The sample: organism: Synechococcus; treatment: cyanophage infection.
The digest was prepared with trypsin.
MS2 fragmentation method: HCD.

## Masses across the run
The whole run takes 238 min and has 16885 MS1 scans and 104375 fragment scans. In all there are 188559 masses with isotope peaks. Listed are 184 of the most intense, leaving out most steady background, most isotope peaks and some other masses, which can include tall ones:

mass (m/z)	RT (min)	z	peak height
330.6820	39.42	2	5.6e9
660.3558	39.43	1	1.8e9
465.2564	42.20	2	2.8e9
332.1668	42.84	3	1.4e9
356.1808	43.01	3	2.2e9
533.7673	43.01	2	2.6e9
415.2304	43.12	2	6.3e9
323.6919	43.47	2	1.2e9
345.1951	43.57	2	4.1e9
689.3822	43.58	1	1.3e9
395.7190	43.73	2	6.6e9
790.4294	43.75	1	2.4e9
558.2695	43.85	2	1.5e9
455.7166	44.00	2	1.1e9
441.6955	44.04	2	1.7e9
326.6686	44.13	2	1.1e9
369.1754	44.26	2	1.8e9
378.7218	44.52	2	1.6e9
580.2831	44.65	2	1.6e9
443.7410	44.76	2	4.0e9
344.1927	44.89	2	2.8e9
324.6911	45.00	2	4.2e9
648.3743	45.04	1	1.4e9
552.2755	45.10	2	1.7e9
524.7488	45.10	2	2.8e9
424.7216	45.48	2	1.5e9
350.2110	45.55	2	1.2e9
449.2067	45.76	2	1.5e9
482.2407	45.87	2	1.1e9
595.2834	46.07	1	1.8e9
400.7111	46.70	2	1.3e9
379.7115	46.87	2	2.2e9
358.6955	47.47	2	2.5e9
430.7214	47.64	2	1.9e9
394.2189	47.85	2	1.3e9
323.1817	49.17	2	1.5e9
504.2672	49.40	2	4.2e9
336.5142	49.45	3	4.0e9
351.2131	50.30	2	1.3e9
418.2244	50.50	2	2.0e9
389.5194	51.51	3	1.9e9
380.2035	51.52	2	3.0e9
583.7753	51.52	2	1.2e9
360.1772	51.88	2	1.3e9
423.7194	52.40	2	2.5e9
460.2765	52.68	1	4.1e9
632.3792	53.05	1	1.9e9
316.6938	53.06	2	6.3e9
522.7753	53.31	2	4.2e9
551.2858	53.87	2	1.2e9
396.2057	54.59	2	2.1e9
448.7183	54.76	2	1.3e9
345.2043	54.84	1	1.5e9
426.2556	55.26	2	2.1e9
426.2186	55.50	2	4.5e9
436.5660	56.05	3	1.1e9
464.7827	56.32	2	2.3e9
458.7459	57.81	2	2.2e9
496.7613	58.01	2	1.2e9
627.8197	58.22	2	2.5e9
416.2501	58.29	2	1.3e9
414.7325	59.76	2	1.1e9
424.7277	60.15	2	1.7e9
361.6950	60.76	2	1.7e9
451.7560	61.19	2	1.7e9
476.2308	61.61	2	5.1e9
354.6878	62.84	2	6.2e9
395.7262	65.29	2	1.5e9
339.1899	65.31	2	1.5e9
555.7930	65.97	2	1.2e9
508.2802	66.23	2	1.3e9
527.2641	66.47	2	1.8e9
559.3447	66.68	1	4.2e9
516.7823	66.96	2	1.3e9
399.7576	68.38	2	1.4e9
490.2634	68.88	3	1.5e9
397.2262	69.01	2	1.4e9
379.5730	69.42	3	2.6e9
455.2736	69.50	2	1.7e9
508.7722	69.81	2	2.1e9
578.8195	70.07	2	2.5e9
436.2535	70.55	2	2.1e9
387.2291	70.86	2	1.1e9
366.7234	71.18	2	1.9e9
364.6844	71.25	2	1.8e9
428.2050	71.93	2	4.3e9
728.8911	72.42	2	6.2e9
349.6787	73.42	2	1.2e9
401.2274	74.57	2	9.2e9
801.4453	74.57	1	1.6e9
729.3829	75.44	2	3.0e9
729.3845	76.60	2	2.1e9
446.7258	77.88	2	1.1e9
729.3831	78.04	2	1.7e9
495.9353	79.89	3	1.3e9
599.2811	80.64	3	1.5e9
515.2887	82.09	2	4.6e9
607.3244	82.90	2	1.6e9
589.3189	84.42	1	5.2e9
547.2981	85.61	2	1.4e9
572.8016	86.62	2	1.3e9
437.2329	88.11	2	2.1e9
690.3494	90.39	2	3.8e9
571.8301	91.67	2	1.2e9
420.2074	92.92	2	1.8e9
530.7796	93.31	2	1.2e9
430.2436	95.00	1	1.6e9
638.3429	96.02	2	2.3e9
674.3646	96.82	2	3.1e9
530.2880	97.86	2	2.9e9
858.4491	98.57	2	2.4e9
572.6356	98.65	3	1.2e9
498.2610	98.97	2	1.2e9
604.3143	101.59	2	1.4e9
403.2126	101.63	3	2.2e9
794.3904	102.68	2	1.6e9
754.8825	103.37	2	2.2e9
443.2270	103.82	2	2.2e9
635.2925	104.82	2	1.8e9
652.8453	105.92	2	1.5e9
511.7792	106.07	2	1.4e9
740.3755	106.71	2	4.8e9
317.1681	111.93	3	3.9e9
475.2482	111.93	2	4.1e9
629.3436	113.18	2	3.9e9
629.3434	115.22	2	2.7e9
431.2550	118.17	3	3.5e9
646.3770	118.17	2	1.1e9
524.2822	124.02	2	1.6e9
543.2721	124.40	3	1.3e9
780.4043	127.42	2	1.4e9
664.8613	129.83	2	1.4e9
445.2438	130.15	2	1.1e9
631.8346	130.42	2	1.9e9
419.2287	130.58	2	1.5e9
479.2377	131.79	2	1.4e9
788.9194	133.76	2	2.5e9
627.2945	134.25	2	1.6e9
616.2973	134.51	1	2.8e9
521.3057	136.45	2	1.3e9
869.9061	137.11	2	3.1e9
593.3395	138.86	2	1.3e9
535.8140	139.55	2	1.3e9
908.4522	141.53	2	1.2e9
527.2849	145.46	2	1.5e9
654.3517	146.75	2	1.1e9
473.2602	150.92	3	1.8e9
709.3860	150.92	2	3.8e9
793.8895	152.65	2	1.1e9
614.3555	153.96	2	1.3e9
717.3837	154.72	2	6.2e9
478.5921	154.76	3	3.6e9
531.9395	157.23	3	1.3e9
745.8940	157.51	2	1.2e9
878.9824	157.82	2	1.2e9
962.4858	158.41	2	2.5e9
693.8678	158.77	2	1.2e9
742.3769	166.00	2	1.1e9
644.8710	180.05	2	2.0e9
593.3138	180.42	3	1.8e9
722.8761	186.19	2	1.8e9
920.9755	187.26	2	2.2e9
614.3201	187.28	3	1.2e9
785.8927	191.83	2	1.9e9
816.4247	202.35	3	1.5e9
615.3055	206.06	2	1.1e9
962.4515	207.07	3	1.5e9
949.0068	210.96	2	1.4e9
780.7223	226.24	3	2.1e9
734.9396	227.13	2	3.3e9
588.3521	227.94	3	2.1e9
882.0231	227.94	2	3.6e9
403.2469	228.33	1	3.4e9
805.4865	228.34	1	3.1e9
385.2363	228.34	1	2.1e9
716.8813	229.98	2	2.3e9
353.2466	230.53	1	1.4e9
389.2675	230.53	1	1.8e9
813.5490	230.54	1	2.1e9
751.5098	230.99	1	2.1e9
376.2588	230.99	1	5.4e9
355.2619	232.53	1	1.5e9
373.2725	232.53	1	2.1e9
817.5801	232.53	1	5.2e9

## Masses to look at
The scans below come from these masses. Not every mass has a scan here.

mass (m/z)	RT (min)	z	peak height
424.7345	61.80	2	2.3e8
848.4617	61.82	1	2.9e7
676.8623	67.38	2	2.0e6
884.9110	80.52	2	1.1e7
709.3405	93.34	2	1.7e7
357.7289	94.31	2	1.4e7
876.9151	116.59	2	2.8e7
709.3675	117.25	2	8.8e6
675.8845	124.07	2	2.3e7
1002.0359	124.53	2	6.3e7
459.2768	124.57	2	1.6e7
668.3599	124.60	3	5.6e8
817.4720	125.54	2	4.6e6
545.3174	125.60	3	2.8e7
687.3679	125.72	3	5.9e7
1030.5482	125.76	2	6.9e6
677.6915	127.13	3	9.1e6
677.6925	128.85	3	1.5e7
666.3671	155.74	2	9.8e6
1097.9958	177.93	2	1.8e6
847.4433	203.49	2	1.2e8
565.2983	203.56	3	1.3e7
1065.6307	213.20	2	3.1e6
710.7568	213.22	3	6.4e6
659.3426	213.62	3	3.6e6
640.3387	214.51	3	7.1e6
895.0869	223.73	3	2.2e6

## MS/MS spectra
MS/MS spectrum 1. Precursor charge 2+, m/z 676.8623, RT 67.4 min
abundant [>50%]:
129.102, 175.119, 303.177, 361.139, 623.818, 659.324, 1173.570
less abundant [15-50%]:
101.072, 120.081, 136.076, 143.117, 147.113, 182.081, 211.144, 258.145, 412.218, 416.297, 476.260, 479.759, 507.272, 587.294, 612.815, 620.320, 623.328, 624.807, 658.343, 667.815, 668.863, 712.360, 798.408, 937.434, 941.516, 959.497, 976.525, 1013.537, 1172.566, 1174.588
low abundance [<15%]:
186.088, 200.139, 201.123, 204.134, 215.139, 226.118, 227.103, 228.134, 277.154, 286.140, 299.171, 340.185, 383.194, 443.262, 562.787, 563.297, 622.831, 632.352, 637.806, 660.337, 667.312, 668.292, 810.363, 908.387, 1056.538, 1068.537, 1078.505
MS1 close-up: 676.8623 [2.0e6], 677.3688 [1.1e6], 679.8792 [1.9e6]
Fragment assignments: 129.102 is y1-H2O | 507.272 is y8++ | 1013.537 is y8 | 620.320 is y10++ | 147.113 is y1 | 416.297 is y3 | 101.072 is imm. Q | 937.434 is b8 | 211.144 is b2 | 340.185 is b3 | 562.787 is y9-H2O++
Shortlist:
1. LPEPQQEDLRK, fairly high, 90%

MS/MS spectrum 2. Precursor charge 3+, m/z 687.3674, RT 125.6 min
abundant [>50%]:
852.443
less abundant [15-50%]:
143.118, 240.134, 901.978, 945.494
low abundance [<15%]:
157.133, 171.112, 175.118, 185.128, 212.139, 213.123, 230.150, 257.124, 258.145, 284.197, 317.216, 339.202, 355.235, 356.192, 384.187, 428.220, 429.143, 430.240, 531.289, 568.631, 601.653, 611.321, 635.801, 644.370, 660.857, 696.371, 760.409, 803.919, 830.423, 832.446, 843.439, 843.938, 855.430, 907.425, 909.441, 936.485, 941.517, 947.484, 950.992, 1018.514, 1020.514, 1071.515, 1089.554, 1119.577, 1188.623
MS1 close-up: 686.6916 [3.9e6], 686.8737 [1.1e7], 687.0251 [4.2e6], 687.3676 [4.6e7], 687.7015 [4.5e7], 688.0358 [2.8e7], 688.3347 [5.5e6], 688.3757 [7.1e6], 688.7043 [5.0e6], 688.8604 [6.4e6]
Fragment assignments: 852.443 is y17++ | 240.134 is b2-H2O | 143.118 is a1 | 901.978 is y18++ | 945.494 is y19++ | 339.202 is b3-H2O | 258.145 is b2 | 568.631 is y17+++ | 803.919 is y16++ | 230.150 is a2 | 843.938 is y17-NH3++ | 843.439 is y17-H2O++ | 696.371 is y14++ | 175.118 is y1 | 611.321 is y12++ | 760.409 is y15++ | 660.857 is y13++ | 601.653 is y18+++ | 356.192 is internal QAVG | 171.112 is b1 | 384.187 is internal PSQA | 909.441 is y9 | 936.485 is y19-H2O++
Shortlist:
1. [Carbamidomethyl]-ISVPSQAVGVRPSASFTSGR, fairly high, 85%

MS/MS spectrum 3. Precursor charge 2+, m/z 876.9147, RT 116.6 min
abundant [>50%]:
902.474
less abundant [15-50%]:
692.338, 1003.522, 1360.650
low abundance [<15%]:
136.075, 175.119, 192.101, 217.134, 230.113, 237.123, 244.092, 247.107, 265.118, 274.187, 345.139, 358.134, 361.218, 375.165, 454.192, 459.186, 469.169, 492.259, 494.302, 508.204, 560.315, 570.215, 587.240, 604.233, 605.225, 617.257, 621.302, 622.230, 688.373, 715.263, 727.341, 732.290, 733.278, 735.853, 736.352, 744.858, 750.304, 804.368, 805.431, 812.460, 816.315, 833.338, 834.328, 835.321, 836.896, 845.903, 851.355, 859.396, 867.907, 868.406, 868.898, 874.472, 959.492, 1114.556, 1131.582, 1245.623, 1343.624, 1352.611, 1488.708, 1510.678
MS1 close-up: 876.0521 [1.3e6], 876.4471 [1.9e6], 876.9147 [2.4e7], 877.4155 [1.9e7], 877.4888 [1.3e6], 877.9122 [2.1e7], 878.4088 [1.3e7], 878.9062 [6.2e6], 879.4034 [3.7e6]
Fragment assignments: 902.474 is y8 | 1003.522 is y9 | 692.338 is y6 | 1360.650 is y12 | 492.259 is y4 | 1245.623 is y11 | 1131.582 is y10 | 621.302 is y5 | 136.075 is imm. Y | 361.218 is y3 | 175.119 is y1 | 834.328 is b7-NH3 | 375.165 is b3-H2O | 851.355 is b7 | 508.204 is b4 | 868.406 is parent-NH3++ | 750.304 is b6 | 736.352 is y13-NH3++ | 244.092 is internal QD | 735.853 is y13-H2O++ | 733.278 is b6-NH3 | 237.123 is a2 | 867.907 is parent-H2O++ | 358.134 is internal QDN | 265.118 is b2 | 833.338 is b7-H2O | 1114.556 is y10-NH3 | 605.225 is b5-NH3 | 247.107 is b2-H2O | 345.139 is internal TQD | 1343.624 is y12-NH3 | 230.113 is internal TQ | 1488.708 is y13 | 744.858 is y13++ | 604.233 is b5-H2O | 459.186 is internal TQDN | 274.187 is y2 | 732.290 is b6-H2O
Shortlist:
1. YTQDNQTPIAEMSVR, high, 99%
Likely co-fragmented peptide: FPSASDM[Oxidation]ESVQGSIQR/2 at m/z 877.90, with 560.315 is y5 | 688.373 is y6 | 874.472 is y8 | 1352.611 is y12 | 1510.678 is y14

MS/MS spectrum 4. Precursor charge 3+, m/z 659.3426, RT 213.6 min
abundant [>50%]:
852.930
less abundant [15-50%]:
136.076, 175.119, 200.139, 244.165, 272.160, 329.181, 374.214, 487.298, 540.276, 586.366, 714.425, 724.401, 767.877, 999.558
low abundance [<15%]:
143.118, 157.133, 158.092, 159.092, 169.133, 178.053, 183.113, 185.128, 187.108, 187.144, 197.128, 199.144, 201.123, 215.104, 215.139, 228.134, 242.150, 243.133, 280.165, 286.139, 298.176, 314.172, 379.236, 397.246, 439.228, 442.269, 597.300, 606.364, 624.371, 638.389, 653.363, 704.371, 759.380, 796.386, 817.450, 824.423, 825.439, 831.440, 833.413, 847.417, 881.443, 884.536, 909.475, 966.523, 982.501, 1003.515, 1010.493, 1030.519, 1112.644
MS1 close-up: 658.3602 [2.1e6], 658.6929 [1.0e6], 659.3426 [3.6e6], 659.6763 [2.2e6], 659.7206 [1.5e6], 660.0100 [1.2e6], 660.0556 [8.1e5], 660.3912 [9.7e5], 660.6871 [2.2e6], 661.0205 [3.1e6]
Fragment assignments: 847.417 is y16++ | 833.413 is y8 | 1030.519 is b9 | 704.371 is y7 | 159.092 is imm. W | 379.236 is b3-NH3
Shortlist:
1. K[Carbamidomethyl]PLDFTAEALEAAATGWK, very low, 15%
2. [Carbamidomethyl]-KPLDFTAEALEAAATGWK, very low, 10%
3. KPLDFTAE[Carbamidomethyl]ALEAAATGWK, very low, 5%
4. KPLD[Carbamidomethyl]FTAEALEAAATGWK, very low, 5%
The peaks do not settle the modification site.

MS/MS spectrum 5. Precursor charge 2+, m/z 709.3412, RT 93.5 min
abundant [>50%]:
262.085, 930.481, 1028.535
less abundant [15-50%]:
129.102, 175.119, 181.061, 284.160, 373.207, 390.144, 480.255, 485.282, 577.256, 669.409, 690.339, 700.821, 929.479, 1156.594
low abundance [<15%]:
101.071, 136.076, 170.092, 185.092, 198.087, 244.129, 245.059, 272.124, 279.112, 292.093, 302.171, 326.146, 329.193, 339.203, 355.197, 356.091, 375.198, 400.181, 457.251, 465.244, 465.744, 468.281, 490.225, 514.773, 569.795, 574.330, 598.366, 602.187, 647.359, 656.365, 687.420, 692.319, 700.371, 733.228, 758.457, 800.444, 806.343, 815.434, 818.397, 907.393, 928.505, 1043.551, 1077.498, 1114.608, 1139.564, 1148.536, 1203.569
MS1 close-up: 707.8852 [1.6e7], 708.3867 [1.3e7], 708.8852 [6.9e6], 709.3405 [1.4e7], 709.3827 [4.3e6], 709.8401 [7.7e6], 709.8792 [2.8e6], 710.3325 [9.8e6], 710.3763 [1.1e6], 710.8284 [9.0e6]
Fragment assignments: 1028.535 is y9 | 262.085 is b2 | 700.821 is parent-NH3++ | 690.339 is y6 | 390.144 is b3 | 577.256 is y5 | 1156.594 is y10 | 175.119 is y1 | 101.071 is imm. Q | 569.795 is y10-H2O++ | 818.397 is y7 | 326.146 is b3-CH4SO | 198.087 is b2-CH4SO | 375.198 is y3 | 1139.564 is y10-NH3 | 245.059 is b2-NH3 | 514.773 is y9++ | 490.225 is y4 | 339.203 is internal QPL
Shortlist:
1. NM[Oxidation]QPLQLSDAER, high, 99%

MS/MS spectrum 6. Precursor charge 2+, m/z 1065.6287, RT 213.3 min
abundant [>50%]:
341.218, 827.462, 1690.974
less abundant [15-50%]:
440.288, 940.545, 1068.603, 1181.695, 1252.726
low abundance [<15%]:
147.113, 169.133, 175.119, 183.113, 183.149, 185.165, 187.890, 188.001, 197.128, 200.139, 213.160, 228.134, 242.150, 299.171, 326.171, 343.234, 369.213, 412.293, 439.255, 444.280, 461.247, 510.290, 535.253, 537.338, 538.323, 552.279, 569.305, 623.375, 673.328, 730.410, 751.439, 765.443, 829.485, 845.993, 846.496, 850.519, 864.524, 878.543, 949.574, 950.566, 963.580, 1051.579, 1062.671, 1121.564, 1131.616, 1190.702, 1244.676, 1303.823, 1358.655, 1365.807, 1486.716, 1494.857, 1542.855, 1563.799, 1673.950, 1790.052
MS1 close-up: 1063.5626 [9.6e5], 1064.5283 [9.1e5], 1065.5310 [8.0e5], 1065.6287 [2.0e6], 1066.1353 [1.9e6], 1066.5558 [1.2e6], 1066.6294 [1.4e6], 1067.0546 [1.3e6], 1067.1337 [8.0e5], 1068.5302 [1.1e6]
Fragment assignments: 341.218 is b3 | 1690.974 is y16 | 827.462 is y8 | 940.545 is y9 | 440.288 is b4 | 1252.726 is y12 | 1181.695 is y11 | 1068.603 is y10 | 213.160 is b2 | 1365.807 is y13 | 228.134 is internal QV | 343.234 is y3 | 846.496 is y16++ isotope | 949.574 is b9 | 510.290 is internal PVELA | 1494.857 is y14 | 412.293 is a4 | 1051.579 is y10-NH3 | 200.139 is internal QV-CO | 439.255 is internal PVEL | 326.171 is internal PVE | 845.993 is y16++ | 242.150 is internal LQ | 623.375 is internal PVELAL | 185.165 is a2 | 197.128 is internal VP | 1790.052 is y17 | 878.543 is b8 | 169.133 is internal VP-CO | 1062.671 is b10 | 730.410 is y7 | 765.443 is b7 | 1673.950 is y16-NH3 | 1190.702 is b11 | 444.280 is y4 | 537.338 is b5 | 147.113 is y1
Shortlist:
1. VLQVPVELALQLPGQTTPVK, high, 99%

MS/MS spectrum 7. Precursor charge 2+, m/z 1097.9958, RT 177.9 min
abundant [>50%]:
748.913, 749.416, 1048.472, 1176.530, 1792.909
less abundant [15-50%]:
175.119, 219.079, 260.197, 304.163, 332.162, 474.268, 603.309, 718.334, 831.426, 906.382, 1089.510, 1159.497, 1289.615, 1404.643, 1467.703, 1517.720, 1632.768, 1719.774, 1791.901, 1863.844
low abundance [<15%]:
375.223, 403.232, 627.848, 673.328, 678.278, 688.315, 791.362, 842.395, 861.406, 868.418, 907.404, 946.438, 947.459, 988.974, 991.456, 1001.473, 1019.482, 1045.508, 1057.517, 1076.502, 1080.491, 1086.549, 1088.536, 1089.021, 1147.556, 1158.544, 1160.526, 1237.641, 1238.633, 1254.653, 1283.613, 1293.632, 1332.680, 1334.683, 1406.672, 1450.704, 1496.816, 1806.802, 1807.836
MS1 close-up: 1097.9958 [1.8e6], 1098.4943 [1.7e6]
Fragment assignments: 1048.472 is y9 | 1176.530 is y10 | 1404.643 is y12 | 1863.844 is y17 | 175.119 is y1 | 332.162 is b3 | 1289.615 is y11 | 718.334 is y6 | 219.079 is b2 | 603.309 is y5 | 1719.774 is y15 | 1089.510 is parent-NH3++ | 1517.720 is y13 | 831.426 is y7 | 1632.768 is y14 | 906.382 is b9 | 1159.497 is y10-NH3 | 304.163 is y2 | 474.268 is y4 | 991.456 is y8 | 1806.802 is y16 | 403.232 is y3 | 1019.482 is b10 | 988.974 is y18++ | 678.278 is b7 | 1001.473 is b10-H2O | 791.362 is b8 | 842.395 is b9-CH4SO | 1158.544 is y10-H2O
Shortlist:
1. M[Oxidation]ALGSSDLDIQGC[Carbamidomethyl]IDEAVER, high, 99%

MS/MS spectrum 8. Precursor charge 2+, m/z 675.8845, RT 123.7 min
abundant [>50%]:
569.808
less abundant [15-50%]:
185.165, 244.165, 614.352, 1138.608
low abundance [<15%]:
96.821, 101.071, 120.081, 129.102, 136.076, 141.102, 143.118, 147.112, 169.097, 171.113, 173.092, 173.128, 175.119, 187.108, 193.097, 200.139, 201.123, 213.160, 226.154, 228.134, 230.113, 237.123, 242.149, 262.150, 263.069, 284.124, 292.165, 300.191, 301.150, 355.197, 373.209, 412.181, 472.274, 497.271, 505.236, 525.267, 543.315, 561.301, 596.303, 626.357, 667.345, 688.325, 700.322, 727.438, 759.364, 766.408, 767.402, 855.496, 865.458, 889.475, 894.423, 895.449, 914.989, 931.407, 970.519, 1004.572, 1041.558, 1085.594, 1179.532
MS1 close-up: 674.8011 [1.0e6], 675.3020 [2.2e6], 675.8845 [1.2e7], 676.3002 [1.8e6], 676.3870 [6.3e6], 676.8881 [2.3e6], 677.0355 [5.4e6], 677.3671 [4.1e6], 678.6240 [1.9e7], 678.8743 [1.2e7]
Fragment assignments: 569.808 is y11++ | 185.165 is a2 | 1138.608 is y11 | 244.165 is y2 | 614.352 is y6 | 970.519 is y9 | 169.097 is internal PA | 213.160 is b2 | 284.124 is internal PAD | 141.102 is internal PA-CO | 1041.558 is y10 | 412.181 is internal PADQ | 129.102 is y1-H2O | 355.197 is y3-H2O | 727.438 is y7 | 525.267 is internal PADQI | 543.315 is y5 | 855.496 is y8 | 373.209 is y3 | 143.118 is internal AV-CO | 101.071 is imm. Q | 561.301 is y11-NH3++ | 626.357 is y12++ | 171.113 is internal AV | 596.303 is internal PADQIA | 147.112 is y1 | 472.274 is y4 | 226.154 is y2-H2O | 242.149 is internal QI
Shortlist:
1. VLPADQIAAVEPK, high, 99%

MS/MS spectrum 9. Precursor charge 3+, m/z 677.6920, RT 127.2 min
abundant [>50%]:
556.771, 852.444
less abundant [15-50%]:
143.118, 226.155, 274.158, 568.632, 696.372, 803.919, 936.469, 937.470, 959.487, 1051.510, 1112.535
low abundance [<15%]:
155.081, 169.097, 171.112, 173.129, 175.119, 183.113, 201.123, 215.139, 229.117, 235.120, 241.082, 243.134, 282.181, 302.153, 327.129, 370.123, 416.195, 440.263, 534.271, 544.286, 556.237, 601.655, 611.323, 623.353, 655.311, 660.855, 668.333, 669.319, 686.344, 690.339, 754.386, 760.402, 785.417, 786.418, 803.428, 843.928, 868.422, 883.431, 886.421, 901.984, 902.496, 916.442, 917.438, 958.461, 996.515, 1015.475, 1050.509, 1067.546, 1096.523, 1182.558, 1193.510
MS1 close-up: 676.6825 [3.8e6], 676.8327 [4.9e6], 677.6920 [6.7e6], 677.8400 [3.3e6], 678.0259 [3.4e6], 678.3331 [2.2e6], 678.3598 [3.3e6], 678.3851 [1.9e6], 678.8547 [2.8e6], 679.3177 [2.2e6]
Fragment assignments: 852.444 is y17++ | 568.632 is y17+++ | 803.919 is y16++ | 959.487 is y19++ | 696.372 is y14++ | 611.323 is y12++ | 760.402 is y15++ | 660.855 is y13++ | 175.119 is y1 | 201.123 is a2 | 901.984 is y18++ | 601.655 is y18+++ | 229.117 is b2 | 440.263 is internal VRPS | 843.928 is y17-NH3++
Shortlist:
1. IS[Formyl]VPSQAVGVRPSASFTSGR, very low, 35%

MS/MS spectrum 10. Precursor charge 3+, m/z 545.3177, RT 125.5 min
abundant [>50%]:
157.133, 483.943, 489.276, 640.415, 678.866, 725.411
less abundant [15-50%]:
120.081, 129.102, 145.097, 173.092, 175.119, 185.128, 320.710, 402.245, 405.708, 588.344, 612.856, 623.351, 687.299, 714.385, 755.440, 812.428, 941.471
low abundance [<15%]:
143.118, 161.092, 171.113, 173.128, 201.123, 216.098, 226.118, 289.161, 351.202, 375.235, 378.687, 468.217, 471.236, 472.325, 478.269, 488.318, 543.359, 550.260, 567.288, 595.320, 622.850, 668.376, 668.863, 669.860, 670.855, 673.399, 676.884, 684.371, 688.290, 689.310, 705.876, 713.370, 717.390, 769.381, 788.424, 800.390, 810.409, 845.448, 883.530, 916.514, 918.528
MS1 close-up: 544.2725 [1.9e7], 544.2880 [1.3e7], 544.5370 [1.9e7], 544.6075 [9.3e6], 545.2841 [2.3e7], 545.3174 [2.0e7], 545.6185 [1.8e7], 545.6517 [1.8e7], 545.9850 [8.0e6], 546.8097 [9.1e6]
Fragment assignments: 725.411 is y14++ | 483.943 is y14+++ | 157.133 is a2 | 640.415 is y6 | 320.710 is y6++ | 175.119 is y1 | 612.856 is y12++ | 185.128 is b2 | 755.440 is y7 | 676.884 is y13++ | 883.530 is y8 | 468.217 is internal PQGNA | 668.376 is y13-NH3++ | 567.288 is internal PQGNAV | 472.325 is y4 | 543.359 is y5
Shortlist:
1. ALPQGNAVKDPAAILR, high, 99%

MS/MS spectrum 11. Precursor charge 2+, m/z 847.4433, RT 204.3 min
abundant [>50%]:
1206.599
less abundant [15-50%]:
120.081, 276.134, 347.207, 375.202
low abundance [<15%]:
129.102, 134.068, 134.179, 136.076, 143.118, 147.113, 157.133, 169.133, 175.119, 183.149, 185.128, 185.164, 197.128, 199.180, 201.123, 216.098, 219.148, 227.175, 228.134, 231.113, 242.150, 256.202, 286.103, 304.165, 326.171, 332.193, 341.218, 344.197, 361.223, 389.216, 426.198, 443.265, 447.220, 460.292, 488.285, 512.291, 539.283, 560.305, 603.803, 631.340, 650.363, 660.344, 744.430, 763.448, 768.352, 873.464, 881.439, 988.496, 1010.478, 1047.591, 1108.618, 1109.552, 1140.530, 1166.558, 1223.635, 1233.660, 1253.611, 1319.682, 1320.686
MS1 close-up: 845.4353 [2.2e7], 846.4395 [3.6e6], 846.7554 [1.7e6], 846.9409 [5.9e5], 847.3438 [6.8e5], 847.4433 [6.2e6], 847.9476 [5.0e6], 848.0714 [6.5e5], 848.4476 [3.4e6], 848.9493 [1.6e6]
Fragment assignments: 1206.599 is y10 | 375.202 is b4 | 276.134 is b3 | 347.207 is a4 | 120.081 is imm. F | 460.292 is a5 | 1320.686 is y11 isotope | 1319.682 is y11 | 175.119 is y1 | 603.803 is y10++ | 488.285 is b5 | 1010.478 is y8 | 768.352 is y6 | 881.439 is y7 | 304.165 is internal GFV | 136.076 is imm. Y | 326.171 is internal PVE | 660.344 is y11++ | 197.128 is internal PV | 1109.552 is y9 | 201.123 is internal IS | 169.133 is internal PV-CO
Shortlist:
1. AGFVIPVEISVYEDR, high, 99%

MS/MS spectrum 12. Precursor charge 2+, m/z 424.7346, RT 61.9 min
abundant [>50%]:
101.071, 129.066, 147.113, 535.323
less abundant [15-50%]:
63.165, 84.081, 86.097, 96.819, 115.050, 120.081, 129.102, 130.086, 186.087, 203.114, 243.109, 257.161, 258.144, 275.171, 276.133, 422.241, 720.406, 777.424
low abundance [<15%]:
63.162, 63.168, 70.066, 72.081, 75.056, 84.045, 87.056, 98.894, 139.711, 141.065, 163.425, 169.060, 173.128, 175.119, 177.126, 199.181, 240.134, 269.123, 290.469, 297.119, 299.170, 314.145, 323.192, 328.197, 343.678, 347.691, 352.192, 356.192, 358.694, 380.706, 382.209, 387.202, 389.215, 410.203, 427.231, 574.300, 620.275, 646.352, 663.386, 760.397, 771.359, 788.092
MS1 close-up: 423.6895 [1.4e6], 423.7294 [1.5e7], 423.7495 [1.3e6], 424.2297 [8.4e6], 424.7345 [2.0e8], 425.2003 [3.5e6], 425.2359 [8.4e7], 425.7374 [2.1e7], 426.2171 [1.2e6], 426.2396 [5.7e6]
Fragment assignments: 129.066 is b2 | 101.071 is a2 | 535.323 is y4 | 147.113 is y1 | 422.241 is y3 | 186.087 is b3 | 777.424 is y7 | 86.097 is imm. L/I | 243.109 is internal GGQ | 275.171 is y2 | 258.144 is y2-NH3 | 129.102 is y1-H2O | 130.086 is y1-NH3 | 720.406 is y6 | 276.133 is internal FQ | 84.081 is imm. K-NH3 | 120.081 is imm. F | 257.161 is y2-H2O | 115.050 is internal GG | 314.145 is b4 | 299.170 is internal GQL | 356.192 is internal GGQL | 427.231 is b5 | 84.045 is imm. Q-NH3 | 389.215 is y7++ | 352.192 is y6-NH3++ | 646.352 is y5-NH3 | 760.397 is y7-NH3 | 87.056 is internal GG-CO | 663.386 is y5 | 297.119 is b4-NH3 | 410.203 is b5-NH3 | 574.300 is b6 | 380.706 is y7-NH3++
Shortlist:
1. AGGQLFQK, high, 99%

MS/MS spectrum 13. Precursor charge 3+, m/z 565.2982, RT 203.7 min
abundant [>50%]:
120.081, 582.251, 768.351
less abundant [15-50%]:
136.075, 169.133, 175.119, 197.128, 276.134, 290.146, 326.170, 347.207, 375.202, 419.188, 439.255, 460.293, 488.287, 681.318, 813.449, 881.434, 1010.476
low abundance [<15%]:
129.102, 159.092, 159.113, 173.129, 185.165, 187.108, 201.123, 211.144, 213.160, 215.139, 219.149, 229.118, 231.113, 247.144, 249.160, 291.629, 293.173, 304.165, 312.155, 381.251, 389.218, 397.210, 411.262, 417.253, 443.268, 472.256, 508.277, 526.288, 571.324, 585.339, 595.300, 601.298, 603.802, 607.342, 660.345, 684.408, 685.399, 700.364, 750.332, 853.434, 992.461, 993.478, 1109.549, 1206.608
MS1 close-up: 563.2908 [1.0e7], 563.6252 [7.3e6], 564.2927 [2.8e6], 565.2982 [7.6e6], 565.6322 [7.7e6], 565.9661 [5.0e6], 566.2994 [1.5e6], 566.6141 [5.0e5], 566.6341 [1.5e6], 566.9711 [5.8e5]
Same neutral mass as scan 11, at another charge. The peaks in common include scan 11's y1, y6, y7, y8, y9, y10, y10++ and y11++.
Fragment assignments: 768.351 is y6 | 582.251 is y4 | 120.081 is imm. F | 326.170 is internal PVE | 375.202 is b4 | 681.318 is y5 | 276.134 is b3 | 1010.476 is y8 | 881.434 is y7 | 488.287 is b5 | 169.133 is internal PV-CO | 197.128 is internal PV | 175.119 is y1 | 419.188 is y3 | 290.146 is y2 | 347.207 is a4 | 136.075 is imm. Y | 439.255 is internal IPVE | 460.293 is a5 | 813.449 is b8 | 159.113 is internal SV-CO | 603.802 is y10++ | 1206.608 is y10 | 304.165 is internal GFV | 585.339 is b6 | 201.123 is internal IS | 185.165 is internal VI-CO | 187.108 is internal SV | 992.461 is y8-H2O | 684.408 is b7 | 1109.549 is y9 | 247.144 is internal FV | 526.288 is internal PVEIS | 219.149 is internal FV-CO | 660.345 is y11++ | 291.629 is y4++ | 229.118 is internal VE | 173.129 is internal IS-CO | 417.253 is internal GFVI | 211.144 is internal IP | 213.160 is internal VI
Shortlist:
1. AGFVIPVEISVYEDR, high, 99%

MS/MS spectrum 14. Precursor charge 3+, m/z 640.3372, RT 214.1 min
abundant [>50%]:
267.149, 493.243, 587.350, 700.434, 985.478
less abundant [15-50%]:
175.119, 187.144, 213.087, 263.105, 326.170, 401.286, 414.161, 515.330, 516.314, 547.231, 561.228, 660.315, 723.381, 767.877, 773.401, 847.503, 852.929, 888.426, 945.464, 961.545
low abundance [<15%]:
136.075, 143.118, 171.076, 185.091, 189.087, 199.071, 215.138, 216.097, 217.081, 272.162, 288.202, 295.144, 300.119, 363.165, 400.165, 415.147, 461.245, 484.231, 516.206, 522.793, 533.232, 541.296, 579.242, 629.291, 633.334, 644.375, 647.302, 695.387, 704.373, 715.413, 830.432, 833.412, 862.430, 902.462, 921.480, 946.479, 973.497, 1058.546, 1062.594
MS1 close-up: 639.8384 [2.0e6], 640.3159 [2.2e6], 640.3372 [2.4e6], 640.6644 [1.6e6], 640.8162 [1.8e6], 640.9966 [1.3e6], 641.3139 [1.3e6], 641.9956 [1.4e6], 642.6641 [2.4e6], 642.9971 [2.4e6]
Fragment assignments: 973.497 is b9 | 704.373 is y7 | 833.412 is y8 | 633.334 is y6 | 902.462 is b8
Shortlist:
1. KPLDFTAEALEAAATGWK, fairly high, 90%
Likely co-fragmented peptide: ESTNFLADLLR/2 at m/z 639.84, with 175.119 is y1 | 217.081 is b2 | 288.202 is y2 | 401.286 is y3 | 516.314 is y4 | 579.242 is b5 | 587.350 is y5 | 700.434 is y6 | 847.503 is y7 | 961.545 is y8 | 1062.594 is y9

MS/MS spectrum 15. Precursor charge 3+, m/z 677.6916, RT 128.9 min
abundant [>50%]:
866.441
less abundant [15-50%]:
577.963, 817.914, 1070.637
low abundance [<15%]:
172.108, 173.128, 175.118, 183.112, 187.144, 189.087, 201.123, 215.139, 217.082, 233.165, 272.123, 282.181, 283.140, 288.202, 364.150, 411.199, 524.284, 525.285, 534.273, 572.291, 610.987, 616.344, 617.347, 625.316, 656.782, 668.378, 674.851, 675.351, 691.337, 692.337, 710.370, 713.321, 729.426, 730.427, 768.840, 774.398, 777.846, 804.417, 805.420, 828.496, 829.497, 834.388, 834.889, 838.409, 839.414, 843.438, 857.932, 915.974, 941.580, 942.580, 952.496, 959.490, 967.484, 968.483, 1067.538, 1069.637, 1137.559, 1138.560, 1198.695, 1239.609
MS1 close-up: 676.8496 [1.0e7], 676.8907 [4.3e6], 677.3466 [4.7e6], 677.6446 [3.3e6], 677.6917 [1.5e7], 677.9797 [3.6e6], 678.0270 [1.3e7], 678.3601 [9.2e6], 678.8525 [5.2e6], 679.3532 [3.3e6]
Fragment assignments: 866.441 is y17++ | 577.963 is y17+++ | 817.914 is y16++ | 959.490 is y19++ | 710.370 is y14++ | 282.181 is b3-H2O | 774.398 is y15++ | 625.316 is y12++ | 201.123 is b2 | 675.351 is y13++ isotope | 915.974 is y18++ | 674.851 is y13++ | 610.987 is y18+++ | 183.112 is b2-H2O | 175.118 is y1 | 173.128 is a2 | 857.932 is y17-NH3++
Shortlist:
1. ISVPSQAVGVRPS[Formyl]ASFTSGR, very low, 10%
2. ISVPSQAVGVRPSAS[Formyl]FTSGR, very low, 10%
3. ISVPSQAVGVRPSASFTS[Formyl]GR, very low, 10%
4. ISVPSQAVGVRPSASFT[Formyl]SGR, very low, 5%
The peaks do not settle the modification site.

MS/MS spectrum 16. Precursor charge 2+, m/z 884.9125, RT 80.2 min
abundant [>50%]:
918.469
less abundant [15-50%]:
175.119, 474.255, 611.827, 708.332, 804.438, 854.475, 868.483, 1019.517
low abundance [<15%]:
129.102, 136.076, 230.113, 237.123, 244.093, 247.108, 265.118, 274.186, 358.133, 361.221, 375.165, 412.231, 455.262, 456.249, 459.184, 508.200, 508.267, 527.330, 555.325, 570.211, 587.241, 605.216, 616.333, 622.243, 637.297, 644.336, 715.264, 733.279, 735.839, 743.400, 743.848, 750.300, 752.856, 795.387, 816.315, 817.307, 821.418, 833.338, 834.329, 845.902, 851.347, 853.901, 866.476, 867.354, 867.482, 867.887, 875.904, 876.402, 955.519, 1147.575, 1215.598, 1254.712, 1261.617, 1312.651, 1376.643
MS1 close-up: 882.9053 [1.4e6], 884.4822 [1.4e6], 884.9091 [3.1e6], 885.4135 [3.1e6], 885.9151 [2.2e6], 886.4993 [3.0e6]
Compared with scan 3, the neutral mass is about 16.00 Da heavier. The peaks in common include that scan's b2, b4, b6, b7, y1, y2 and y3. Shifted by that mass: that scan's y5 to 637.297, y6 to 708.332, y8 to 918.469, y9 to 1019.517, y10 to 1147.575.
Fragment assignments: 918.469 is y8 | 1019.517 is y9 | 854.475 is y8-CH4SO | 708.332 is y6 | 175.119 is y1 | 834.329 is b7-NH3 | 637.297 is y5 | 1376.643 is y12 | 136.076 is imm. Y | 876.402 is parent-NH3++ | 955.519 is y9-CH4SO | 1261.617 is y11 | 1147.575 is y10 | 375.165 is b3-H2O | 875.904 is parent-H2O++ | 622.243 is b5 | 733.279 is b6-NH3 | 743.848 is y13-H2O++ | 237.123 is a2 | 851.347 is b7 | 265.118 is b2 | 244.093 is internal QD | 644.336 is y6-CH4SO | 833.338 is b7-H2O | 750.300 is b6 | 247.108 is b2-H2O | 508.200 is b4 | 358.133 is internal QDN | 361.221 is y3 | 821.418 is y7 | 274.186 is y2 | 605.216 is b5-NH3 | 459.184 is internal TQDN | 1312.651 is y12-CH4SO | 230.113 is internal TQ | 752.856 is y13++
Shortlist:
1. YTQDNQTPIAEM[Oxidation]SVR, high, 99%

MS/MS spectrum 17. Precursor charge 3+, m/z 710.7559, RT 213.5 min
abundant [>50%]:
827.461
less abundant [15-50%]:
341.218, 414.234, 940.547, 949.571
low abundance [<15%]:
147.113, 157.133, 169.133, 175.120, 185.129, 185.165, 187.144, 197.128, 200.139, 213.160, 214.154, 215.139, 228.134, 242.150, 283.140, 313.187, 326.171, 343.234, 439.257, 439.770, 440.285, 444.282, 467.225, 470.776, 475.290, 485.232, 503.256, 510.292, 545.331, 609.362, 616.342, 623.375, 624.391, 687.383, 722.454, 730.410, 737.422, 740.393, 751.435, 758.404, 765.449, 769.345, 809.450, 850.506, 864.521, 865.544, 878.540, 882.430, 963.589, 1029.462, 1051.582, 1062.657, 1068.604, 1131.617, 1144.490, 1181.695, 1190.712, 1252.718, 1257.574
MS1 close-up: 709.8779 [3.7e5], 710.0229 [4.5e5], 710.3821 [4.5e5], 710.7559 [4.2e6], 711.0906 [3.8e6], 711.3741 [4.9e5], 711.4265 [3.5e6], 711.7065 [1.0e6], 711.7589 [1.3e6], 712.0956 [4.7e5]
The same neutral mass as scan 6, in a different charge state and at about the same time. The peaks in common include scan 6's y3, y4, y7, y8, y9, y10, y11 and y12.
Fragment assignments: 827.461 is y8 | 341.218 is b3 | 414.234 is y8++ | 940.547 is y9 | 949.571 is b9 | 242.150 is internal LQ | 440.285 is b4 | 185.165 is a2 | 765.449 is b7 | 343.234 is y3 | 1068.604 is y10 | 213.160 is b2 | 510.292 is internal PVELA | 730.410 is y7 | 326.171 is internal PVE | 623.375 is internal PVELAL | 878.540 is b8 | 1051.582 is y10-NH3 | 439.257 is internal PVEL | 197.128 is internal VP | 1181.695 is y11 | 228.134 is internal QV | 1062.657 is b10 | 470.776 is y9++ | 147.113 is y1 | 283.140 is internal PGQ | 169.133 is internal VP-CO | 200.139 is internal QV-CO | 185.129 is internal LA | 444.282 is y4 | 157.133 is internal LA-CO | 485.232 is internal PGQTT | 313.187 is internal ALQ | 545.331 is y5 | 1252.718 is y12 | 809.450 is y8-H2O | 1190.712 is b11 | 214.154 is internal LQ-CO
Shortlist:
1. VLQVPVELALQLPGQTTPVK, high, 99%

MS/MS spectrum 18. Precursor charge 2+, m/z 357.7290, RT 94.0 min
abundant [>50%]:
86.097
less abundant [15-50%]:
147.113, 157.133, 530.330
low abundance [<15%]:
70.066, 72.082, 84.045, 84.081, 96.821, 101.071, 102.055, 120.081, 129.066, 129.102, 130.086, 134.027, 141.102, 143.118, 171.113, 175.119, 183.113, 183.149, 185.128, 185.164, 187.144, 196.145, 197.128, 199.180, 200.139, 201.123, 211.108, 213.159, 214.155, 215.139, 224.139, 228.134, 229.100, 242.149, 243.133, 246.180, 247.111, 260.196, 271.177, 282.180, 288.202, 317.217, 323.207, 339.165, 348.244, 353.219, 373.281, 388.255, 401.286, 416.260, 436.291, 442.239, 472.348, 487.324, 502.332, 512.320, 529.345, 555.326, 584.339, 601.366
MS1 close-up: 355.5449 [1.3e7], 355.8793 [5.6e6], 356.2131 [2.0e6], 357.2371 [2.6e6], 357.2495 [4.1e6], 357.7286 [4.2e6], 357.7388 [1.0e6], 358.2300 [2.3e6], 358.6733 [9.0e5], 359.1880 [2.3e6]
Fragment assignments: 86.097 is imm. L/I | 147.113 is y1 | 72.082 is imm. V | 228.134 is b3 | 487.324 is y4 | 601.366 is y6 | 129.102 is y1-H2O | 130.086 is y1-NH3 | 84.081 is imm. K-NH3 | 260.196 is y2 | 584.339 is y6-NH3 | 84.045 is imm. Q-NH3 | 185.164 is internal VL-CO | 171.113 is b2 | 200.139 is a3 | 143.118 is a2 | 213.159 is internal VL | 339.165 is b4-NH3 | 101.071 is imm. Q
Shortlist:
1. IGGQVLK, fairly high, 85%

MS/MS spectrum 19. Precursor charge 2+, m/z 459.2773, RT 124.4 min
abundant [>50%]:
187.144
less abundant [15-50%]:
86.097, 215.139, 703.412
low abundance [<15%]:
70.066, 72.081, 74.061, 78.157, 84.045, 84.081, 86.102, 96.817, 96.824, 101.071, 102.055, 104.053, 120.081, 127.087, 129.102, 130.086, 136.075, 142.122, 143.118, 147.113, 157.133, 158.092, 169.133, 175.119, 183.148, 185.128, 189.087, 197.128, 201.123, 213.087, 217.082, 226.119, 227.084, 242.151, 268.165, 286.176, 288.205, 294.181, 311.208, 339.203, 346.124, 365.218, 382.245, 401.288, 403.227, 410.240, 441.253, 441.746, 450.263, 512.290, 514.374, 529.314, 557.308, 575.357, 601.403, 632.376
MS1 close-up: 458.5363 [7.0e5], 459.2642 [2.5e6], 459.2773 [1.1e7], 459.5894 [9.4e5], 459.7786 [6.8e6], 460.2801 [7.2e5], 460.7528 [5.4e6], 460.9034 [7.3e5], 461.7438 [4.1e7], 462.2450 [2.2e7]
Fragment assignments: 187.144 is a2 | 703.412 is y7 | 86.097 is imm. L/I | 215.139 is b2 | 632.376 is y6 | 70.066 is imm. P | 74.061 is a1 | 294.181 is y2 | 129.102 is y1-H2O | 365.218 is y3 | 575.357 is y5 | 120.081 is imm. F | 147.113 is y1 | 197.128 is b2-H2O | 84.081 is imm. K-NH3 | 286.176 is b3 | 226.119 is internal AGP | 339.203 is internal LAGP | 268.165 is b3-H2O | 185.128 is internal LA | 157.133 is internal LA-CO | 242.151 is internal LAG | 130.086 is y1-NH3
Shortlist:
1. TLAGPLAFK, high, 99%

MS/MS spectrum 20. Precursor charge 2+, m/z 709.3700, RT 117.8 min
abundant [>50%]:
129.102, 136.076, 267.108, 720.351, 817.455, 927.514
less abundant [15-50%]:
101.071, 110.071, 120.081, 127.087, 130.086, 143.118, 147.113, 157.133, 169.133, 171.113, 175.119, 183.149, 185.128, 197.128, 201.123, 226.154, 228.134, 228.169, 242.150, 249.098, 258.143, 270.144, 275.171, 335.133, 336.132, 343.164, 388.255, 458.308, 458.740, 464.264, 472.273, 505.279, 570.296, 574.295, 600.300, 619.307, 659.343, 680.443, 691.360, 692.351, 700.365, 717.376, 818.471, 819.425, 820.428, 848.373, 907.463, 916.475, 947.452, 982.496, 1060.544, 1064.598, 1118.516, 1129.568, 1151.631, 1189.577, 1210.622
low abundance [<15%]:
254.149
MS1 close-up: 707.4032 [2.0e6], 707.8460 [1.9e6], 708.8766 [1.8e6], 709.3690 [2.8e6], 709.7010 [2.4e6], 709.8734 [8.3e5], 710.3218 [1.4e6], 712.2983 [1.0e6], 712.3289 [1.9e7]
Fragment assignments: 129.102 is y1-H2O | 136.076 is imm. Y | 267.108 is b2 | 700.365 is parent-H2O++ | 147.113 is y1 | 1151.631 is y10 | 249.098 is b2-H2O | 101.071 is imm. Q | 275.171 is y2 | 258.143 is y2-NH3 | 388.255 is y3 | 1064.598 is y9 | 130.086 is y1-NH3 | 110.071 is imm. H | 336.132 is b3-H2O
Shortlist:
1. EHSSALELYIQK, fairly high, 90%

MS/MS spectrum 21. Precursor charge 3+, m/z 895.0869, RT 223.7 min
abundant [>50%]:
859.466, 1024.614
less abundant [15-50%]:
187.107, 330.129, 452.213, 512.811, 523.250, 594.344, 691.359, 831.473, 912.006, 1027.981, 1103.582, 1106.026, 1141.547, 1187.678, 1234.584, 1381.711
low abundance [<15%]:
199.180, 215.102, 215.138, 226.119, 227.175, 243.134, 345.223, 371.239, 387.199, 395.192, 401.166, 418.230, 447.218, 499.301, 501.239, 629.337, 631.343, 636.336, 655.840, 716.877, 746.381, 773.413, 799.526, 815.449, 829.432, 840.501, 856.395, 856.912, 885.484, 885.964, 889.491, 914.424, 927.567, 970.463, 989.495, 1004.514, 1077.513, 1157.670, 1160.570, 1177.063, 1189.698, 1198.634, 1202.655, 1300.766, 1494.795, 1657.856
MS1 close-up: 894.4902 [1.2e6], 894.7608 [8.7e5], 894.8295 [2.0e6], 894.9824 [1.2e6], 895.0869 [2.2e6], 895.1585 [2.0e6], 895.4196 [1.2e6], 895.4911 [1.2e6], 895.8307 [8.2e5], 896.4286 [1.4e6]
Fragment assignments: 1106.026 is y19++ | 1141.547 is y20++ | 1027.981 is y17++ | 187.107 is a2 | 330.129 is b3 | 1234.584 is y22++ | 215.102 is b2 | 970.463 is y16++ | 401.166 is b4 | 1177.063 is y21++ | 856.395 is b9 | 1077.513 is y18++
Shortlist:
1. DVDAAGVDLDAWFADRDVQAYVDR via the M+1 peak, fairly high, 90%

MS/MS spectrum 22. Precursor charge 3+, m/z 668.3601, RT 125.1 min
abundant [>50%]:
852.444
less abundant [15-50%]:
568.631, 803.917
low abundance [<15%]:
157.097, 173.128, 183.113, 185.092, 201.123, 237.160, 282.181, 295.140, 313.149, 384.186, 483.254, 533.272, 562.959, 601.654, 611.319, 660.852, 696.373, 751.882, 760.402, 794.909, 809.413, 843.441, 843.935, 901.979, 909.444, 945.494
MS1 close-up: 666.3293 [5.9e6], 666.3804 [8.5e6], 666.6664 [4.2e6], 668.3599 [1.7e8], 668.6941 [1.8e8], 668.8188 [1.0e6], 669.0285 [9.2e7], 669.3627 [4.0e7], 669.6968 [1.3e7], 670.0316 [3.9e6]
Compared with scan 2, the neutral mass is about 57.02 Da lighter. Shared peaks include scan 2's y14++, y15++, y16++, y17++, y17+++, y18++, y18+++ and y19++. Moved by the same mass: scan 2's b2 to 201.123.
Fragment assignments: 852.444 is y17++ | 568.631 is y17+++ | 803.917 is y16++ | 945.494 is y19++ | 696.373 is y14++ | 282.181 is b3-H2O | 611.319 is y12++ | 760.402 is y15++ | 660.852 is y13++ | 901.979 is y18++ | 201.123 is b2 | 601.654 is y18+++ | 183.113 is b2-H2O | 843.935 is y17-NH3++ | 173.128 is a2 | 384.186 is internal PSQA | 295.140 is internal PSQ-H2O | 909.444 is y9 | 185.092 is internal PS | 533.272 is y10++ | 794.909 is y16-H2O++ | 157.097 is internal VG | 843.441 is y17-H2O++ | 483.254 is internal PSQAV | 313.149 is internal PSQ | 751.882 is y15-NH3++
Shortlist:
1. ISVPSQAVGVRPSASFTSGR, high, 99%

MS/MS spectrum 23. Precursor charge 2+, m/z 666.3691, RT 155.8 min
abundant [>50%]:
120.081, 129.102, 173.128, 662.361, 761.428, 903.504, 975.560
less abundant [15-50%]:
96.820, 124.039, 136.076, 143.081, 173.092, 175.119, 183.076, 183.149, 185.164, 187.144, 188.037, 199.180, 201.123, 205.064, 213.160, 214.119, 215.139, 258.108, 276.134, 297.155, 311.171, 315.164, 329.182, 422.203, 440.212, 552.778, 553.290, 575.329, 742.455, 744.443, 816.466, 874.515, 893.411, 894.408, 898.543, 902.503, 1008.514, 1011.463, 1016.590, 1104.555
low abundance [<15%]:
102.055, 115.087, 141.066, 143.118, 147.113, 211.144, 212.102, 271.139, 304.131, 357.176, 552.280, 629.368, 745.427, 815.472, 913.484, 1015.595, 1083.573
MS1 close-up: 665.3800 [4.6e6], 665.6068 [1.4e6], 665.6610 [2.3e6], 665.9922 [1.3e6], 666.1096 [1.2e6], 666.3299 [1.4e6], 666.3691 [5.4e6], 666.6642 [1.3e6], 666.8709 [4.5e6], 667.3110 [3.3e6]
Fragment assignments: 975.560 is y9 | 761.428 is y7 | 662.361 is y6 | 120.081 is imm. F | 874.515 is y8 | 175.119 is y1 | 258.108 is b3 | 575.329 is y5 | 329.182 is a4 | 440.212 is b5-H2O | 183.076 is b2-H2O | 173.092 is a2 | 102.055 is a1 | 357.176 is b4
Shortlist:
1. EAGVTLVSPFVGR, high, 99%

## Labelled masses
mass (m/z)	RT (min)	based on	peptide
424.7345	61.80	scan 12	AGGQLFQK
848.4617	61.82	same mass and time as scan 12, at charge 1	AGGQLFQK
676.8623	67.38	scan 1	LPEPQQEDLRK
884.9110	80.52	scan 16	YTQDNQTPIAEM[Oxidation]SVR
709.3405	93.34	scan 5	NM[Oxidation]QPLQLSDAER
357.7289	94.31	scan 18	IGGQVLK
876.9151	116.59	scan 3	YTQDNQTPIAEMSVR
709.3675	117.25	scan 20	EHSSALELYIQK
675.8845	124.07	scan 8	VLPADQIAAVEPK
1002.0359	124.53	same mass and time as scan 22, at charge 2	ISVPSQAVGVRPSASFTSGR
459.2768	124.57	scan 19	TLAGPLAFK
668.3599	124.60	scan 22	ISVPSQAVGVRPSASFTSGR
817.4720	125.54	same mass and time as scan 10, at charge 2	ALPQGNAVKDPAAILR
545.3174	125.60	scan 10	ALPQGNAVKDPAAILR
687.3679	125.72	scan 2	[Carbamidomethyl]-ISVPSQAVGVRPSASFTSGR
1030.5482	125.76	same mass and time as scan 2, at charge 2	[Carbamidomethyl]-ISVPSQAVGVRPSASFTSGR
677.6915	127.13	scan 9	IS[Formyl]VPSQAVGVRPSASFTSGR (only a guess)
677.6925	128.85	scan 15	ISVPSQAVGVRPS[Formyl]ASFTSGR (only a guess)
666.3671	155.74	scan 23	EAGVTLVSPFVGR
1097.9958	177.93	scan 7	M[Oxidation]ALGSSDLDIQGC[Carbamidomethyl]IDEAVER
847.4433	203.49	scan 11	AGFVIPVEISVYEDR
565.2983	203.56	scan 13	AGFVIPVEISVYEDR
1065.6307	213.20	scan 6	VLQVPVELALQLPGQTTPVK
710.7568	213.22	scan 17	VLQVPVELALQLPGQTTPVK
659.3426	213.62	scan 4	K[Carbamidomethyl]PLDFTAEALEAAATGWK (only a guess)
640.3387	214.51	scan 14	KPLDFTAEALEAAATGWK
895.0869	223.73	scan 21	DVDAAGVDLDAWFADRDVQAYVDR via the M+1 peak